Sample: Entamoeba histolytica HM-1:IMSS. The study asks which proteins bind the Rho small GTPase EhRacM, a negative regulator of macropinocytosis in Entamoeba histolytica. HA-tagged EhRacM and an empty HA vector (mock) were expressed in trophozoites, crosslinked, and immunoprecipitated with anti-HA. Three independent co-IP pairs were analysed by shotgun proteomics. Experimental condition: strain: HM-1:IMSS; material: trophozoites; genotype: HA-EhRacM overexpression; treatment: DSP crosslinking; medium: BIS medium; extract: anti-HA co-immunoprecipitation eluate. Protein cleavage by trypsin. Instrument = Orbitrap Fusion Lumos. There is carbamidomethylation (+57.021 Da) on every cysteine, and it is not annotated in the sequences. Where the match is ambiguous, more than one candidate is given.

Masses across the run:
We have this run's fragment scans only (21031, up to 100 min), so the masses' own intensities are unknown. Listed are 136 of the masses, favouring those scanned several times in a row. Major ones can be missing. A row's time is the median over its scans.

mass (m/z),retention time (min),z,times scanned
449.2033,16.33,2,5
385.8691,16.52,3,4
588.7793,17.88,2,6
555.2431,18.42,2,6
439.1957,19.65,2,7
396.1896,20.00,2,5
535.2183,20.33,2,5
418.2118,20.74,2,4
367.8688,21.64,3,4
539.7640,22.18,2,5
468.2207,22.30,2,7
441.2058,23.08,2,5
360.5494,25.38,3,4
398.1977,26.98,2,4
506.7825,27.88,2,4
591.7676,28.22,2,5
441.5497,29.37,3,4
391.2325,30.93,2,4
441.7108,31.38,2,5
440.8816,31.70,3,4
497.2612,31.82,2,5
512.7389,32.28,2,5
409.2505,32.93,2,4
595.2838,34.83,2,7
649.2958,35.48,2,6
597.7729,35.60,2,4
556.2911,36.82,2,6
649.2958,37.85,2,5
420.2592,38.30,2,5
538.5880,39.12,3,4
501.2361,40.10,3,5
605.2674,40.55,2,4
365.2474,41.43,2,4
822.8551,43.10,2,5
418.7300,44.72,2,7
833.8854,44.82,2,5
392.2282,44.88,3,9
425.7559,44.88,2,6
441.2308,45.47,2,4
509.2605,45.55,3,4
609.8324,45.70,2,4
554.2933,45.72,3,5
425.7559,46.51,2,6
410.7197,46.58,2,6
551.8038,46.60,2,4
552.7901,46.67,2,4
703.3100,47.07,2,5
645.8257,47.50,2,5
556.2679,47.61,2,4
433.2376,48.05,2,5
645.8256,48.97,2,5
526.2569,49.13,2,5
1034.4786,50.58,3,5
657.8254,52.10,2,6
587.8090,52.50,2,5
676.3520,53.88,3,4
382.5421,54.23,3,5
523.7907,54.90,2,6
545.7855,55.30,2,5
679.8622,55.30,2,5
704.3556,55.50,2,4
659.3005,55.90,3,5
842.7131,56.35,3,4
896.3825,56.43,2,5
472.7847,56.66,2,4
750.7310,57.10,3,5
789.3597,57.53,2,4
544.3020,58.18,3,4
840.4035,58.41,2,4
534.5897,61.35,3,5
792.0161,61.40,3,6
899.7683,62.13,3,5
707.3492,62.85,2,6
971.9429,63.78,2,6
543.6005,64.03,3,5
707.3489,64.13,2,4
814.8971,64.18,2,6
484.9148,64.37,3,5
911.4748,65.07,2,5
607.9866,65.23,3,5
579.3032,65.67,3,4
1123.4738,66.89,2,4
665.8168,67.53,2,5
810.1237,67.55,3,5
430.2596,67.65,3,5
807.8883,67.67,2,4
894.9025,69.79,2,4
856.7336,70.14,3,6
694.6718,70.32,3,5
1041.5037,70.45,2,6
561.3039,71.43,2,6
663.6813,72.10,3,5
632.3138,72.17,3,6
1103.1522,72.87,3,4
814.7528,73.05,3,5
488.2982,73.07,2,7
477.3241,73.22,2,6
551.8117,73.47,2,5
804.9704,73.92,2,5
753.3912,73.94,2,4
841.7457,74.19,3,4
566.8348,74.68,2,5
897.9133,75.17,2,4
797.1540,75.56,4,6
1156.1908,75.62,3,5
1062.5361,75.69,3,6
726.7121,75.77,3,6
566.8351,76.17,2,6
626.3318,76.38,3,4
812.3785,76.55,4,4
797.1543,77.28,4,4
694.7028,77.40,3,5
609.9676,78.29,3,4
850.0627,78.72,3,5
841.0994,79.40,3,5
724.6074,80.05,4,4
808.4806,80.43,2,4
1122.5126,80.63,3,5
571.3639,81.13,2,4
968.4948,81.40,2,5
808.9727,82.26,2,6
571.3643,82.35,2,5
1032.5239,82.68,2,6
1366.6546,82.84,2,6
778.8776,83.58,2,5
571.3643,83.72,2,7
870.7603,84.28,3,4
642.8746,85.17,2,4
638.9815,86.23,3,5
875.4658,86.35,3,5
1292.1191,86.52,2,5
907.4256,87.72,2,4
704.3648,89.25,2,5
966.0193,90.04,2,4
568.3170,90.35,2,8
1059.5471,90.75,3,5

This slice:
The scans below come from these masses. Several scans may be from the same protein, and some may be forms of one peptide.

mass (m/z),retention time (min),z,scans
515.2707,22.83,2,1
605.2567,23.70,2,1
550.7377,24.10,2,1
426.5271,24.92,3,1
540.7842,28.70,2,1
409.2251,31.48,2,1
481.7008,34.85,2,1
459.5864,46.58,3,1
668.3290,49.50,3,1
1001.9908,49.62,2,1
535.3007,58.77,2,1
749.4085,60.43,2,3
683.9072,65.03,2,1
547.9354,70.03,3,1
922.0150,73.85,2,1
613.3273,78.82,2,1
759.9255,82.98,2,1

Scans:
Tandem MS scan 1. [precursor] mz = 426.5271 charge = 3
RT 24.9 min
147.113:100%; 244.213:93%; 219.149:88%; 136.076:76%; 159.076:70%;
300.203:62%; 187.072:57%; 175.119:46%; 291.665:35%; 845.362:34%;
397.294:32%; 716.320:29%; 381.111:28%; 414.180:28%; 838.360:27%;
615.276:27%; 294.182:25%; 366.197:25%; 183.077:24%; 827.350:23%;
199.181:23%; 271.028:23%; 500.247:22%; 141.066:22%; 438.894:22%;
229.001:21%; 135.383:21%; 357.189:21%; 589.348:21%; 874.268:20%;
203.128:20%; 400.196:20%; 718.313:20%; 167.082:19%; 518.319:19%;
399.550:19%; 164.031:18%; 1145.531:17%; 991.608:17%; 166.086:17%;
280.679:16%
Peak annotations: [(147.113, "y1"), (500.247, "y4"), (615.276, "y5"), (716.320, "y6"), (845.362, "y7"), (827.350, "y7-H2O"), (414.180, "y7-H2O²⁺"), (219.149, "a2")]
Candidates, best first:
#1 FVGEETDDTHK (probable, 95%)

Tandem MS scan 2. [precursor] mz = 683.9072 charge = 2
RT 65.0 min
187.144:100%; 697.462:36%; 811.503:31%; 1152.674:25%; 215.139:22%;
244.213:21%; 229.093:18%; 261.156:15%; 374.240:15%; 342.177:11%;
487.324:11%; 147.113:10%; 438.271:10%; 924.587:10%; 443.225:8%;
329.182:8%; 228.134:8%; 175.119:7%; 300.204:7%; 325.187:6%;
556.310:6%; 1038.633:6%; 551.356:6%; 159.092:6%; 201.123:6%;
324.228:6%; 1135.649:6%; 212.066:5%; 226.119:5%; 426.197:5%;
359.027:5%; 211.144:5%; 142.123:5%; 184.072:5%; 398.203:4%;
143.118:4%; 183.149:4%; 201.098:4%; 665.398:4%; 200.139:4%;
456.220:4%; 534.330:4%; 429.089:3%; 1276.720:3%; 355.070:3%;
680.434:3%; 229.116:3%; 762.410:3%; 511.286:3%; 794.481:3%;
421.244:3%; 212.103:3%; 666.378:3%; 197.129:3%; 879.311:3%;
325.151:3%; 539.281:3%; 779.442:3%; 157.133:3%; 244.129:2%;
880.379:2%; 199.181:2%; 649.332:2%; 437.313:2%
Peak annotations: [(147.113, "y1"), (261.156, "y2"), (374.240, "y3"), (487.324, "y4"), (697.462, "y6"), (811.503, "y7"), (924.587, "y8"), (1038.633, "y9"), (1152.674, "y10"), (215.139, "b2"), (329.182, "b3"), (443.225, "b4"), (556.310, "b5"), (244.129, "y2-NH3"), (680.434, "y6-NH3"), (794.481, "y7-NH3"), (1135.649, "y10-NH3"), (197.129, "b2-H2O"), (426.197, "b4-NH3"), (539.281, "b5-NH3"), (187.144, "a2"), (183.149, "internal PL-CO"), (200.139, "internal IN-CO"), (201.098, "internal NN-CO"), (211.144, "internal PL"), (212.103, "internal NP"), (228.134, "internal IN"), (229.093, "internal NN"), (324.228, "internal PLL"), (325.187, "internal INP"), (342.177, "internal INN"), (437.313, "internal PLLL"), (438.271, "internal INPL"), (456.220, "internal NNIN"), (551.356, "internal PLLLN")]
Candidates, best first:
#1 TINNINPLLLNK (confident, 99%)

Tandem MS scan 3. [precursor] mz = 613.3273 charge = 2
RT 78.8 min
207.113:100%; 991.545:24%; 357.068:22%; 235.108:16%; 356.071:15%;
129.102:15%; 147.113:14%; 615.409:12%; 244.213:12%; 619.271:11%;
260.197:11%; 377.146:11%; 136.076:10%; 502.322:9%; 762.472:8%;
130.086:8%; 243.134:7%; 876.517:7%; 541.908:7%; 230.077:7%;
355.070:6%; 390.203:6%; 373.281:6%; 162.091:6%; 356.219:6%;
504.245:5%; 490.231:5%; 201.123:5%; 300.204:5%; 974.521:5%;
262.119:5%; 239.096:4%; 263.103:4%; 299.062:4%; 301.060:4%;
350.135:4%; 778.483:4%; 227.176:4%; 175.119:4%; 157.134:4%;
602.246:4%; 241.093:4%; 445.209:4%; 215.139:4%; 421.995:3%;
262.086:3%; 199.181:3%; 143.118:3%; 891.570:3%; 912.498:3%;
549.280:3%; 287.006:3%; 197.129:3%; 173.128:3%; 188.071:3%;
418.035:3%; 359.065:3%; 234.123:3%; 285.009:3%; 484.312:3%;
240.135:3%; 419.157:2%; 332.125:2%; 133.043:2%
Peak annotations: [(147.113, "y1"), (260.197, "y2"), (373.281, "y3"), (502.322, "y4"), (615.409, "y5"), (762.472, "y6"), (876.517, "y7"), (991.545, "y8"), (235.108, "b2"), (350.135, "b3"), (129.102, "y1-H2O"), (130.086, "y1-NH3"), (484.312, "y4-H2O"), (974.521, "y8-NH3"), (332.125, "b3-H2O"), (207.113, "a2"), (199.181, "internal II-CO"), (215.139, "internal IE-CO"), (227.176, "internal II"), (230.077, "internal DN"), (234.123, "internal NF-CO"), (243.134, "internal IE"), (262.119, "internal NF"), (263.103, "internal FD"), (356.219, "internal IEI"), (377.146, "internal FDN"), (390.203, "internal FIE"), (490.231, "internal DNFI"), (504.245, "internal NFIE")]
Candidates, best first:
#1 SFDNFIEIIK (confident, 99%)

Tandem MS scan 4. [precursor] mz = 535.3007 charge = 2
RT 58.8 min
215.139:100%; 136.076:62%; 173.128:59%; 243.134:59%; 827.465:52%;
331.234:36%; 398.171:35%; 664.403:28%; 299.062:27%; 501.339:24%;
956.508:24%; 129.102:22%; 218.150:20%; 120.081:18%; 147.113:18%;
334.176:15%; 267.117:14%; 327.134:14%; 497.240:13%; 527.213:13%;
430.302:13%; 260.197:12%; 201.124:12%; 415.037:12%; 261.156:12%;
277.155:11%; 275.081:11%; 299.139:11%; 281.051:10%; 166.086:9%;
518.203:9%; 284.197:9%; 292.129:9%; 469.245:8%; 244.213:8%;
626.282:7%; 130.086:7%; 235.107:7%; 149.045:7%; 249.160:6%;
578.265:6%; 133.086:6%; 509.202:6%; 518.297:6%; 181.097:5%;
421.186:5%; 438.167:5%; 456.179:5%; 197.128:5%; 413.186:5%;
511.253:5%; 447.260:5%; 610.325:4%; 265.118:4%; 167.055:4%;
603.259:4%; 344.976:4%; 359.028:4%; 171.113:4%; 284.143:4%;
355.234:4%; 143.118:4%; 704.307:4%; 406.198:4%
Peak annotations: [(147.113, "y1"), (218.150, "y2"), (331.234, "y3"), (430.302, "y4"), (501.339, "y5"), (664.403, "y6"), (827.465, "y7"), (956.508, "y8"), (243.134, "b2"), (406.198, "b3"), (129.102, "y1-H2O"), (130.086, "y1-NH3"), (201.124, "y2-NH3"), (215.139, "a2"), (143.118, "internal AV-CO"), (171.113, "internal AV"), (235.107, "internal YA"), (284.197, "internal AVL"), (299.139, "internal YY-CO"), (327.134, "internal YY"), (334.176, "internal YAV"), (355.234, "internal AVLA"), (398.171, "internal YYA"), (438.167, "internal EYY-H2O"), (447.260, "internal YAVL"), (456.179, "internal EYY"), (497.240, "internal YYAV"), (527.213, "internal EYYA"), (136.076, "immonium Y")]
Candidates, best first:
#1 IEYYAVLAK (confident, 99%)

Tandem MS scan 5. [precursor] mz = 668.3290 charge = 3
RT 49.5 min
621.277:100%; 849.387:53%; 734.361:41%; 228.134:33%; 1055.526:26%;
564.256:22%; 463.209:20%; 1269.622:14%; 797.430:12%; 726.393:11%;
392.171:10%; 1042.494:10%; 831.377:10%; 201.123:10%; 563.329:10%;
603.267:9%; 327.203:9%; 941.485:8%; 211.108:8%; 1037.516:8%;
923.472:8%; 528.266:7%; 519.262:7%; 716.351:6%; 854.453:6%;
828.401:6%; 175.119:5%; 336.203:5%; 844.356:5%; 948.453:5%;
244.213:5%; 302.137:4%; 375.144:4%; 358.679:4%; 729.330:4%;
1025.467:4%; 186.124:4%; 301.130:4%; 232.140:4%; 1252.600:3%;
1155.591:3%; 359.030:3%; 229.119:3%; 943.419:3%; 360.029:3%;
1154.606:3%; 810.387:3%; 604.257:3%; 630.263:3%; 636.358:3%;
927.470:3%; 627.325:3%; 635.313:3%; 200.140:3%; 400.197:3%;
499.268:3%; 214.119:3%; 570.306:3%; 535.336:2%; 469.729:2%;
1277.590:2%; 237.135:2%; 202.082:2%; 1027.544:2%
Peak annotations: [(175.119, "y1"), (232.140, "y2"), (392.171, "y3"), (463.209, "y4"), (564.256, "y5"), (621.277, "y6"), (734.361, "y7"), (849.387, "y8"), (948.453, "y9"), (1277.590, "y13"), (228.134, "b2"), (327.203, "b3"), (563.329, "b5"), (726.393, "b6"), (797.430, "b7"), (854.453, "b8"), (941.485, "b9"), (1055.526, "b10"), (528.266, "b10²⁺"), (1154.606, "b11"), (1269.622, "b12"), (635.313, "b12²⁺"), (375.144, "y3-NH3"), (603.267, "y6-H2O"), (604.257, "y6-NH3"), (302.137, "y6-H2O²⁺"), (716.351, "y7-H2O"), (358.679, "y7-H2O²⁺"), (831.377, "y8-H2O"), (211.108, "b2-NH3"), (923.472, "b9-H2O"), (1037.516, "b10-H2O"), (519.262, "b10-H2O²⁺"), (1252.600, "b12-NH3"), (200.140, "a2"), (535.336, "a5"), (186.124, "internal NV-CO"), (201.123, "internal DL-CO"), (202.082, "internal SN"), (214.119, "internal NV"), (229.119, "internal DL"), (237.135, "internal VH"), (301.130, "internal HY"), (336.203, "internal VVH"), (400.197, "internal VHY"), (499.268, "internal VVHY")]
Candidates, best first:
#1 VQVVHYAGSNVDLGTACGR (confident, 99%)

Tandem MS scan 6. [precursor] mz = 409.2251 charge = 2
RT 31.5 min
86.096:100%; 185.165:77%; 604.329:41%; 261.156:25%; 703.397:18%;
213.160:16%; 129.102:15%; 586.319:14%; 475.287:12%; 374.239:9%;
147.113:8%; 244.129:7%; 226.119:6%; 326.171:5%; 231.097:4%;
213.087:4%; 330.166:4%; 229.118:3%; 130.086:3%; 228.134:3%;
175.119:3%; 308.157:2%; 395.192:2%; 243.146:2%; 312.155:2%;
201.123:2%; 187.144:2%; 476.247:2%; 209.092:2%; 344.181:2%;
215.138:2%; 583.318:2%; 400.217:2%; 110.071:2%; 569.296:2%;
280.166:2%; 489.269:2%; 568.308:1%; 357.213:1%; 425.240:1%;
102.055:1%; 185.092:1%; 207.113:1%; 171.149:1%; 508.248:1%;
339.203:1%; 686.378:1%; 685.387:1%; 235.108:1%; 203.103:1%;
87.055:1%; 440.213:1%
Peak annotations: none
Candidates, best first: unidentified

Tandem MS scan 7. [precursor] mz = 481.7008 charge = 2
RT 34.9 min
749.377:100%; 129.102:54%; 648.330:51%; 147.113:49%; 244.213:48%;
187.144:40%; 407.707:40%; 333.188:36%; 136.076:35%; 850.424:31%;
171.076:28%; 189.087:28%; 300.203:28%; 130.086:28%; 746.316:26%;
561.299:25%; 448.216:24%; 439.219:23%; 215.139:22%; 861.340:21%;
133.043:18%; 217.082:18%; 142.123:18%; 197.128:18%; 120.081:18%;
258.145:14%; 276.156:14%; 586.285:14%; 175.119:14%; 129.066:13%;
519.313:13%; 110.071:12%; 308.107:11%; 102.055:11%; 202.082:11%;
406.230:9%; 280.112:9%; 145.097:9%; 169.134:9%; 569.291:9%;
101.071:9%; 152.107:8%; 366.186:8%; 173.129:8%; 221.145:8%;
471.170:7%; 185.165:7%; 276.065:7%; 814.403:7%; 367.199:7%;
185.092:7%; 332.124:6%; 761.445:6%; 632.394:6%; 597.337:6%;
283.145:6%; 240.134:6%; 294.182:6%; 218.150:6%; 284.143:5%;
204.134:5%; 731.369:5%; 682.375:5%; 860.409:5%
Peak annotations: [(147.113, "y1"), (276.156, "y2"), (439.219, "y3"), (586.285, "y4"), (746.316, "y5"), (861.340, "y6"), (217.082, "b2"), (129.102, "y1-H2O"), (130.086, "y1-NH3"), (258.145, "y2-H2O"), (189.087, "a2"), (471.170, "internal CFY"), (102.055, "immonium E"), (120.081, "immonium F"), (133.043, "immonium C(cam)"), (136.076, "immonium Y")]
Candidates, best first:
#1 TDCFYEK (confident, 99%)
Likely co-fragmented peptide: LTTSLDTGR, charge 2, m/z 482.26; its peaks: y1 175.119, b2 215.139, y3 333.188, y4 448.216, y5 561.299, y6 648.330, y7 749.377, y8 850.424

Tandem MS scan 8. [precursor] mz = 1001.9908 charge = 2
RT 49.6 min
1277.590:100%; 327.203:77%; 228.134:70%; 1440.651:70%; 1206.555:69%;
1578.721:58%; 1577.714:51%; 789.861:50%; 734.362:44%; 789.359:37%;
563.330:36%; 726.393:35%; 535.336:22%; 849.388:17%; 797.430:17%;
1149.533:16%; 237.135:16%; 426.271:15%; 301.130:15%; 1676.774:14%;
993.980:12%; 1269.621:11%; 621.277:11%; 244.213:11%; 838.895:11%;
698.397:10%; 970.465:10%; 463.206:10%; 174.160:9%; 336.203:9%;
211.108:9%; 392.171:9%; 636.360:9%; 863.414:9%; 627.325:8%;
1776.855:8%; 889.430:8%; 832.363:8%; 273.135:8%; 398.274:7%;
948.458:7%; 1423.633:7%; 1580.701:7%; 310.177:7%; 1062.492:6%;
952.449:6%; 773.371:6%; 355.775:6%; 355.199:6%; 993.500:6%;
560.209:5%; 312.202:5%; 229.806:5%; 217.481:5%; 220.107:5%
Same neutral mass as scan 5, at another charge and at about the same time. The peaks in common include scan 5's b12, y3, y4, y6, y7, y8, y9 and y13.
Peak annotations: [(392.171, "y3"), (463.206, "y4"), (621.277, "y6"), (734.362, "y7"), (849.388, "y8"), (948.458, "y9"), (1062.492, "y10"), (1149.533, "y11"), (1206.555, "y12"), (1277.590, "y13"), (1440.651, "y14"), (1577.714, "y15"), (789.359, "y15²⁺"), (1676.774, "y16"), (838.895, "y16²⁺"), (952.449, "y18²⁺"), (228.134, "b2"), (327.203, "b3"), (426.271, "b4"), (563.330, "b5"), (726.393, "b6"), (797.430, "b7"), (1269.621, "b12"), (832.363, "y8-NH3"), (1423.633, "y14-NH3"), (211.108, "b2-NH3"), (310.177, "b3-NH3"), (398.274, "a4"), (535.336, "a5"), (698.397, "a6"), (237.135, "internal VH"), (273.135, "internal HY-CO"), (301.130, "internal HY"), (336.203, "internal VVH"), (789.861, "y15²⁺ isotope"), (1578.721, "y15 isotope")]
Candidates, best first:
#1 VQVVHYAGSNVDLGTACGR (confident, 99%)

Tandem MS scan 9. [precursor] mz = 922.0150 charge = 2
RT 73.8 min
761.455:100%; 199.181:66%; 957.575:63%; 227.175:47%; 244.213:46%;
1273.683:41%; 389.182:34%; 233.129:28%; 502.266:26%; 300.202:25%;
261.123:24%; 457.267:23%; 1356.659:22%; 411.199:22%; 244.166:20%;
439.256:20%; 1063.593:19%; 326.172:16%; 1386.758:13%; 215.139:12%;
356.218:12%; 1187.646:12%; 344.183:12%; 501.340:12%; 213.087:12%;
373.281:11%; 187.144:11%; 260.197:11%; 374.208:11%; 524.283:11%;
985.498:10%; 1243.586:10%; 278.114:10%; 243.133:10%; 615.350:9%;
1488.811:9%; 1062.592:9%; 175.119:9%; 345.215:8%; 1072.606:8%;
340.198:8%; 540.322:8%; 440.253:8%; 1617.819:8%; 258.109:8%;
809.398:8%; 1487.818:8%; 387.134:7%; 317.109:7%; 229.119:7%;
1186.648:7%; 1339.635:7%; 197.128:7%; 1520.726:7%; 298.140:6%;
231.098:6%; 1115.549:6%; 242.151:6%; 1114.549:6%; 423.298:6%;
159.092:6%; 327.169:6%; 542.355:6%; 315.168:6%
Peak annotations: [(260.197, "y2"), (373.281, "y3"), (501.340, "y4"), (761.455, "y6"), (957.575, "y8"), (1072.606, "y9"), (1186.648, "y10"), (1273.683, "y11"), (1386.758, "y12"), (1487.818, "y13"), (227.175, "b2"), (356.218, "b3"), (457.267, "b4"), (439.256, "b4-H2O"), (199.181, "a2"), (187.144, "internal TL-CO"), (197.128, "internal PV"), (213.087, "internal DP"), (215.139, "internal TL"), (231.098, "internal ET"), (233.129, "internal PY-CO"), (242.151, "internal QI"), (243.133, "internal LE"), (261.123, "internal PY"), (315.168, "internal LSN"), (317.109, "internal SND"), (326.172, "internal LET-H2O"), (344.183, "internal LET"), (389.182, "internal PYQ"), (502.266, "internal PYQI"), (615.350, "internal PYQII"), (1488.811, "y13 isotope")]
Candidates, best first:
#1 LLETLSNDPVPYQIIK (confident, 99%)

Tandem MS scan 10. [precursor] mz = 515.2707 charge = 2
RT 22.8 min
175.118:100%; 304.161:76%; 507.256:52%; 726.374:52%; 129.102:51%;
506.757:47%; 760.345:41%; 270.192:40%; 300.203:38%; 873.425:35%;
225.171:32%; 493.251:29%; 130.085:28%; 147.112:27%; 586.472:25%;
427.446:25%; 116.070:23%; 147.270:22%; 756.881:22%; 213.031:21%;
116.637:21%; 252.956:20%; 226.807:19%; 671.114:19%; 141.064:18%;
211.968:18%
Peak annotations: [(175.118, "y1"), (304.161, "y2"), (760.345, "y6"), (873.425, "y7"), (270.192, "b2"), (726.374, "b6"), (506.757, "precursor-NH3²⁺"), (507.256, "precursor-NH3²⁺ isotope")]
Candidates, best first:
#1 RLPTEEER (probable, 95%)

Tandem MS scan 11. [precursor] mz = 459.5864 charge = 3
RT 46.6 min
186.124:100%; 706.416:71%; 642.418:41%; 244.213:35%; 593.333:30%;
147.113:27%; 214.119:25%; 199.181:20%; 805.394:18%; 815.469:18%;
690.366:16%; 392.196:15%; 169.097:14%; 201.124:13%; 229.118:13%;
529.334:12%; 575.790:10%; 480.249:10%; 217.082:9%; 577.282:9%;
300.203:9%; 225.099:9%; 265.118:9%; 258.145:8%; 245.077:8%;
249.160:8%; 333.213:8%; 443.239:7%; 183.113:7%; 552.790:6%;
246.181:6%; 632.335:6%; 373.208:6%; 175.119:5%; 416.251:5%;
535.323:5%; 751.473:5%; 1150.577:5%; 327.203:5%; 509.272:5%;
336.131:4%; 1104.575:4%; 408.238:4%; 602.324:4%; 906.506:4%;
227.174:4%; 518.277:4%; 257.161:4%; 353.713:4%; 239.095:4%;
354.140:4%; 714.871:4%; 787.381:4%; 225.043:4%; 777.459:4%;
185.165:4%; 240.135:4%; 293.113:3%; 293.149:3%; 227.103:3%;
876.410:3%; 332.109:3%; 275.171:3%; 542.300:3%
Peak annotations: [(147.113, "y1"), (275.171, "y2"), (535.323, "y4"), (777.459, "y6"), (906.506, "y7"), (518.277, "y8²⁺"), (1150.577, "y9"), (575.790, "y9²⁺"), (632.335, "y10²⁺"), (227.174, "b2"), (257.161, "y2-H2O"), (258.145, "y2-NH3"), (509.272, "y8-H2O²⁺"), (199.181, "a2")]
Candidates, best first:
#1 IIDEENKFLQK (probable, 90%)
Likely co-fragmented peptide: NVLLM[Oxidation]SVK, charge 2, m/z 460.27; its peaks: b2 214.119, y2 246.181, b3 327.203, y3 333.213, y4 480.249, y5 593.333, y6 706.416

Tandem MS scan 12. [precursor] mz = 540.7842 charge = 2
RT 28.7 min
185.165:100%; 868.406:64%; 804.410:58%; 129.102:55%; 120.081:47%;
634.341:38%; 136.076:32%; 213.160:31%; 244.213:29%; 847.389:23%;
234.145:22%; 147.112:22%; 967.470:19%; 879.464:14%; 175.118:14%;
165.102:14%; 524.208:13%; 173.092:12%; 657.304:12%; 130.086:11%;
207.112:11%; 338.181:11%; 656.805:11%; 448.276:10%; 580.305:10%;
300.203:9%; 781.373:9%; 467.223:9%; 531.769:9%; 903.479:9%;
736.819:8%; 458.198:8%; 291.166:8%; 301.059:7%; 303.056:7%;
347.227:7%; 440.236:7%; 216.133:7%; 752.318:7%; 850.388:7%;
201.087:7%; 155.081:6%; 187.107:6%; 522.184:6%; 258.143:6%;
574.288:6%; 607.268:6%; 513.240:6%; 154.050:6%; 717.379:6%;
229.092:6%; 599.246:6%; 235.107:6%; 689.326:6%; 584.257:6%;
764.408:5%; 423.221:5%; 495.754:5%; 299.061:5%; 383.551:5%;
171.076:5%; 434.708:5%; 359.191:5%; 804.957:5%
Peak annotations: [(147.112, "y1"), (234.145, "y2"), (347.227, "y3"), (448.276, "y4"), (634.341, "y6"), (781.373, "y7"), (868.406, "y8"), (434.708, "y8²⁺"), (967.470, "y9"), (213.160, "b2"), (129.102, "y1-H2O"), (130.086, "y1-NH3"), (216.133, "y2-H2O"), (717.379, "y7-CH4SO"), (804.410, "y8-CH4SO"), (850.388, "y8-H2O"), (903.479, "y9-CH4SO"), (185.165, "a2")]
Candidates, best first:
#1 IVSM[Oxidation]GETISK (confident, 99%)

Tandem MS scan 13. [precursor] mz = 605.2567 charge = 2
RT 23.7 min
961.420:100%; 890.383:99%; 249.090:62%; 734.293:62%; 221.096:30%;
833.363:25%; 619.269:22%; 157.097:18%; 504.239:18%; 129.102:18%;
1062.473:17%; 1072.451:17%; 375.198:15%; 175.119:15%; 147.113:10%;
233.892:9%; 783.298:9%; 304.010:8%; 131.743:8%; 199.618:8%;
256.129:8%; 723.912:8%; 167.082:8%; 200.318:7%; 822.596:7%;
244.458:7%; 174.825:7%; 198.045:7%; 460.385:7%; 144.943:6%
Peak annotations: [(175.119, "y1"), (375.198, "y3"), (504.239, "y4"), (619.269, "y5"), (734.293, "y6"), (833.363, "y7"), (890.383, "y8"), (961.420, "y9"), (1062.473, "y10"), (249.090, "b2"), (256.129, "b3-CH4SO"), (221.096, "a2"), (129.102, "internal GV-CO"), (157.097, "internal GV")]
Candidates, best first:
#1 M[Oxidation]TAGVDDEAER (confident, 99%)

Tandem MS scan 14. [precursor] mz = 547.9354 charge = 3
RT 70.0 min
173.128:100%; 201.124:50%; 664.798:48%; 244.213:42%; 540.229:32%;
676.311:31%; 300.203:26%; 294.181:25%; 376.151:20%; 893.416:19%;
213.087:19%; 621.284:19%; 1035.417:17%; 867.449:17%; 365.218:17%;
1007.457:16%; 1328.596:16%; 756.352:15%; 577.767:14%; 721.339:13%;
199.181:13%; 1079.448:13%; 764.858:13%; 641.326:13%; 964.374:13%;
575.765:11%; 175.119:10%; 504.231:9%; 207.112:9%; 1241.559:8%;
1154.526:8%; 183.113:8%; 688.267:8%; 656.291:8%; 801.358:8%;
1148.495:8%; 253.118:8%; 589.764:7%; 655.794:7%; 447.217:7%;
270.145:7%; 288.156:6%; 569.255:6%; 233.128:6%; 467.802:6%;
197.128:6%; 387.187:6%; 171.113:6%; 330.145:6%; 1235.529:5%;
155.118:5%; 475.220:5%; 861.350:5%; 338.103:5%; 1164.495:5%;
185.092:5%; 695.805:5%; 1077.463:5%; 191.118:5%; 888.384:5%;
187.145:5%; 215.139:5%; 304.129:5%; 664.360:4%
Peak annotations: [(294.181, "y2"), (365.218, "y3"), (183.113, "y3²⁺"), (641.326, "y5"), (756.352, "y6"), (893.416, "y7"), (1007.457, "y8"), (504.231, "y8²⁺"), (1154.526, "y9"), (577.767, "y9²⁺"), (1241.559, "y10"), (621.284, "y10²⁺"), (1328.596, "y11"), (664.798, "y11²⁺"), (721.339, "y12²⁺"), (764.858, "y13²⁺"), (201.124, "b2"), (569.255, "y9-NH3²⁺"), (655.794, "y11-H2O²⁺"), (656.291, "y11-NH3²⁺"), (173.128, "a2"), (270.145, "internal SIS-H2O"), (288.156, "internal SIS")]
Candidates, best first:
#1 LSISSFNHDFEAFK (confident, 99%)

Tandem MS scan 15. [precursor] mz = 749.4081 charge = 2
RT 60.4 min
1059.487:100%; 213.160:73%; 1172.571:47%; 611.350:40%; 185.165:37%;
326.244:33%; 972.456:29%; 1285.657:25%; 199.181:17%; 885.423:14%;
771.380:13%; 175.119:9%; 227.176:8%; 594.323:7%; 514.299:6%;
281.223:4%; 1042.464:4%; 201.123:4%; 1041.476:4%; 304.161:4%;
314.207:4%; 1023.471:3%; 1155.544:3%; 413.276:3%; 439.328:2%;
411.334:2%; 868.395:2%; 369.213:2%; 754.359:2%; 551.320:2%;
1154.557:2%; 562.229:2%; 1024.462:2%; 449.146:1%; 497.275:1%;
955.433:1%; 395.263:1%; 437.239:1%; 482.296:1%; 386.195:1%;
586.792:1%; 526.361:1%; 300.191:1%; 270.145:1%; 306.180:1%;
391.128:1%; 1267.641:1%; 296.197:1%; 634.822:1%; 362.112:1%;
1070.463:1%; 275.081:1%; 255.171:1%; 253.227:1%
Peak annotations: [(175.119, "y1"), (304.161, "y2"), (514.299, "y4"), (611.350, "y5"), (771.380, "y6"), (386.195, "y6²⁺"), (885.423, "y7"), (972.456, "y8"), (1059.487, "y9"), (1172.571, "y10"), (586.792, "y10²⁺"), (1285.657, "y11"), (213.160, "b2"), (326.244, "b3"), (439.328, "b4"), (526.361, "b5"), (497.275, "y4-NH3"), (594.323, "y5-NH3"), (754.359, "y6-NH3"), (868.395, "y7-NH3"), (955.433, "y8-NH3"), (1041.476, "y9-H2O"), (1042.464, "y9-NH3"), (1154.557, "y10-H2O"), (1155.544, "y10-NH3"), (1267.641, "y11-H2O"), (634.822, "y11-NH3²⁺"), (185.165, "a2"), (411.334, "a4"), (199.181, "internal II-CO"), (201.123, "internal IS"), (227.176, "internal II"), (275.081, "internal NC"), (296.197, "internal IIS-H2O"), (314.207, "internal IIS"), (362.112, "internal SNC"), (413.276, "internal VIIS"), (437.239, "internal PPLE"), (449.146, "internal SSNC")]
Candidates, best first:
#1 LVIISSNCPPLER (confident, 99%)

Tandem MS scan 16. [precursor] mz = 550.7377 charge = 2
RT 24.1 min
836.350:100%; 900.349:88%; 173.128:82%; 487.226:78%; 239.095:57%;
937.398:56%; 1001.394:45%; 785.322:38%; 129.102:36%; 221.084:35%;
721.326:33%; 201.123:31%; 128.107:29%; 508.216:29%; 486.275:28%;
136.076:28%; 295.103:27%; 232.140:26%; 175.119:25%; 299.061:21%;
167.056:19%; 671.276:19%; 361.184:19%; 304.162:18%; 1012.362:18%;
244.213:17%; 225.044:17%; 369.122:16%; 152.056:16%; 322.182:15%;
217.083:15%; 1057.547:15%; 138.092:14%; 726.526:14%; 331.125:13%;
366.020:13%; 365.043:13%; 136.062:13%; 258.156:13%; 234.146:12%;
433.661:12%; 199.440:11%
Peak annotations: [(175.119, "y1"), (232.140, "y2"), (361.184, "y3"), (508.216, "y4"), (671.276, "y5"), (785.322, "y6"), (900.349, "y7"), (1001.394, "y8"), (201.123, "b2"), (721.326, "y6-CH4SO"), (836.350, "y7-CH4SO"), (937.398, "y8-CH4SO"), (173.128, "a2"), (331.125, "internal TDN"), (136.076, "immonium Y")]
Candidates, best first:
#1 VTDNYM[Oxidation]EGR (confident, 99%)

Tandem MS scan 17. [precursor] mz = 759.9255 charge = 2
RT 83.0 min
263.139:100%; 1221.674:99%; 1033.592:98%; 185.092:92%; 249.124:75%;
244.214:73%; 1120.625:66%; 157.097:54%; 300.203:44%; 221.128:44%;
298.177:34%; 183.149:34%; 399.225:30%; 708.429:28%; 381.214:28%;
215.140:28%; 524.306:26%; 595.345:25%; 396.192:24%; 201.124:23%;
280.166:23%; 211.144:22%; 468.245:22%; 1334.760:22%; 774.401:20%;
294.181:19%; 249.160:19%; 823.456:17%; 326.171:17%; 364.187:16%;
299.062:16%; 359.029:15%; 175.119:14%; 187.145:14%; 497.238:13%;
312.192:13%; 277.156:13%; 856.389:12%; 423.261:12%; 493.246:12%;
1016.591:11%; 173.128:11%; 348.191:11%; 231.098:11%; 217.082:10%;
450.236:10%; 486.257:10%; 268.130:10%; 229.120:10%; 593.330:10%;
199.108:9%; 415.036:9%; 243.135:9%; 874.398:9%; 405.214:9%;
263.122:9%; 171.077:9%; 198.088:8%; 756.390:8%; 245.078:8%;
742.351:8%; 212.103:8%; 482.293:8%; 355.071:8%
Peak annotations: [(423.261, "y3"), (524.306, "y4"), (595.345, "y5"), (708.429, "y6"), (823.456, "y7"), (1033.592, "y9"), (1120.625, "y10"), (1221.674, "y11"), (1334.760, "y12"), (185.092, "b2"), (298.177, "b3"), (399.225, "b4"), (486.257, "b5"), (280.166, "b3-H2O"), (381.214, "b4-H2O"), (468.245, "b5-H2O"), (157.097, "a2"), (183.149, "internal PI-CO"), (187.145, "internal IT-CO"), (201.124, "internal LD-CO"), (211.144, "internal PI"), (215.140, "internal IT"), (229.120, "internal LD"), (249.160, "internal YL-CO"), (277.156, "internal YL"), (294.181, "internal PIT-H2O"), (312.192, "internal PIT"), (326.171, "internal PLD")]
Candidates, best first:
#1 SPITSPLDLATYLK (confident, 99%)

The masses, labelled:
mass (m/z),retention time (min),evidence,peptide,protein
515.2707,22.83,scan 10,RLPTEEER,Uncharacterized protein (C4M6A5)
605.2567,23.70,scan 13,M[Oxidation]TAGVDDEAER,LIM zinc-binding domain-containing protein (C4M7N2)
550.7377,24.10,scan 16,VTDNYM[Oxidation]EGR,Uncharacterized protein (C4M6A5)
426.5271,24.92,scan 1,FVGEETDDTHK,Inositol-1-monophosphatase (C4M3A8)
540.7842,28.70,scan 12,IVSM[Oxidation]GETISK,Alpha-type protein kinase domain-containing protein (C4LUH5)
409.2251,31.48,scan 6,no label,-
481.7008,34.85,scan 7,TDCFYEK,Inositol-1-monophosphatase (C4M3A8)
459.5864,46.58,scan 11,IIDEENKFLQK,LIM zinc-binding domain-containing protein (C4M7N2)
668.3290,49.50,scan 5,VQVVHYAGSNVDLGTACGR,"60S ribosomal protein L30, putative (C4LZZ0)"
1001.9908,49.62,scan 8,VQVVHYAGSNVDLGTACGR,"60S ribosomal protein L30, putative (C4LZZ0)"
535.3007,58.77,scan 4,IEYYAVLAK,"60S ribosomal protein L30, putative (C4LZZ0)"
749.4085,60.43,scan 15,LVIISSNCPPLER,"60S ribosomal protein L30, putative (C4LZZ0)"
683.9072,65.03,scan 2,TINNINPLLLNK,Inositol-1-monophosphatase (C4M3A8)
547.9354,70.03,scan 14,LSISSFNHDFEAFK,Leucine-rich repeat containing protein (C4LTW3)
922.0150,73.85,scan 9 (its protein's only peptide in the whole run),LLETLSNDPVPYQIIK,"Importin alpha, putative (C4M322) (rests on one peptide)"
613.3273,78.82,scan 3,SFDNFIEIIK,Alpha-type protein kinase domain-containing protein (C4LUH5)
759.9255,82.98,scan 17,SPITSPLDLATYLK,Leucine-rich repeat containing protein (C4LTW3)

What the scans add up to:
- Scans 1, 2 and 7: 3 peptides of Inositol-1-monophosphatase (EHI_175410, C4M3A8). These scans cover residues 96-106, 235-241 and 264-275 of its 295 residues.
- Scans 3 and 12: 2 peptides of Alpha-type protein kinase domain-containing protein (EHI_049760, C4LUH5). These scans cover residues 43-52 and 89-98 of its 498 residues.
- Scans 4, 5, 8 and 15: 3 peptides of 60S ribosomal protein L30, putative (EHI_065740, C4LZZ0). These scans cover residues 45-57 and 60-87 of its 109 residues.
- Scans 10 and 16: 2 peptides of Uncharacterized protein (EHI_082540, C4M6A5). These scans cover residues 406-414 and 1055-1062 of its 1124 residues.
- Scans 11 and 13: 2 peptides of LIM zinc-binding domain-containing protein (EHI_037160, C4M7N2). These scans cover residues 72-82 and 85-95 of its 133 residues.
- Scans 14 and 17: 2 peptides of Leucine-rich repeat containing protein (EHI_050930, C4LTW3). These scans cover residues 259-272 and 279-292 of its 549 residues.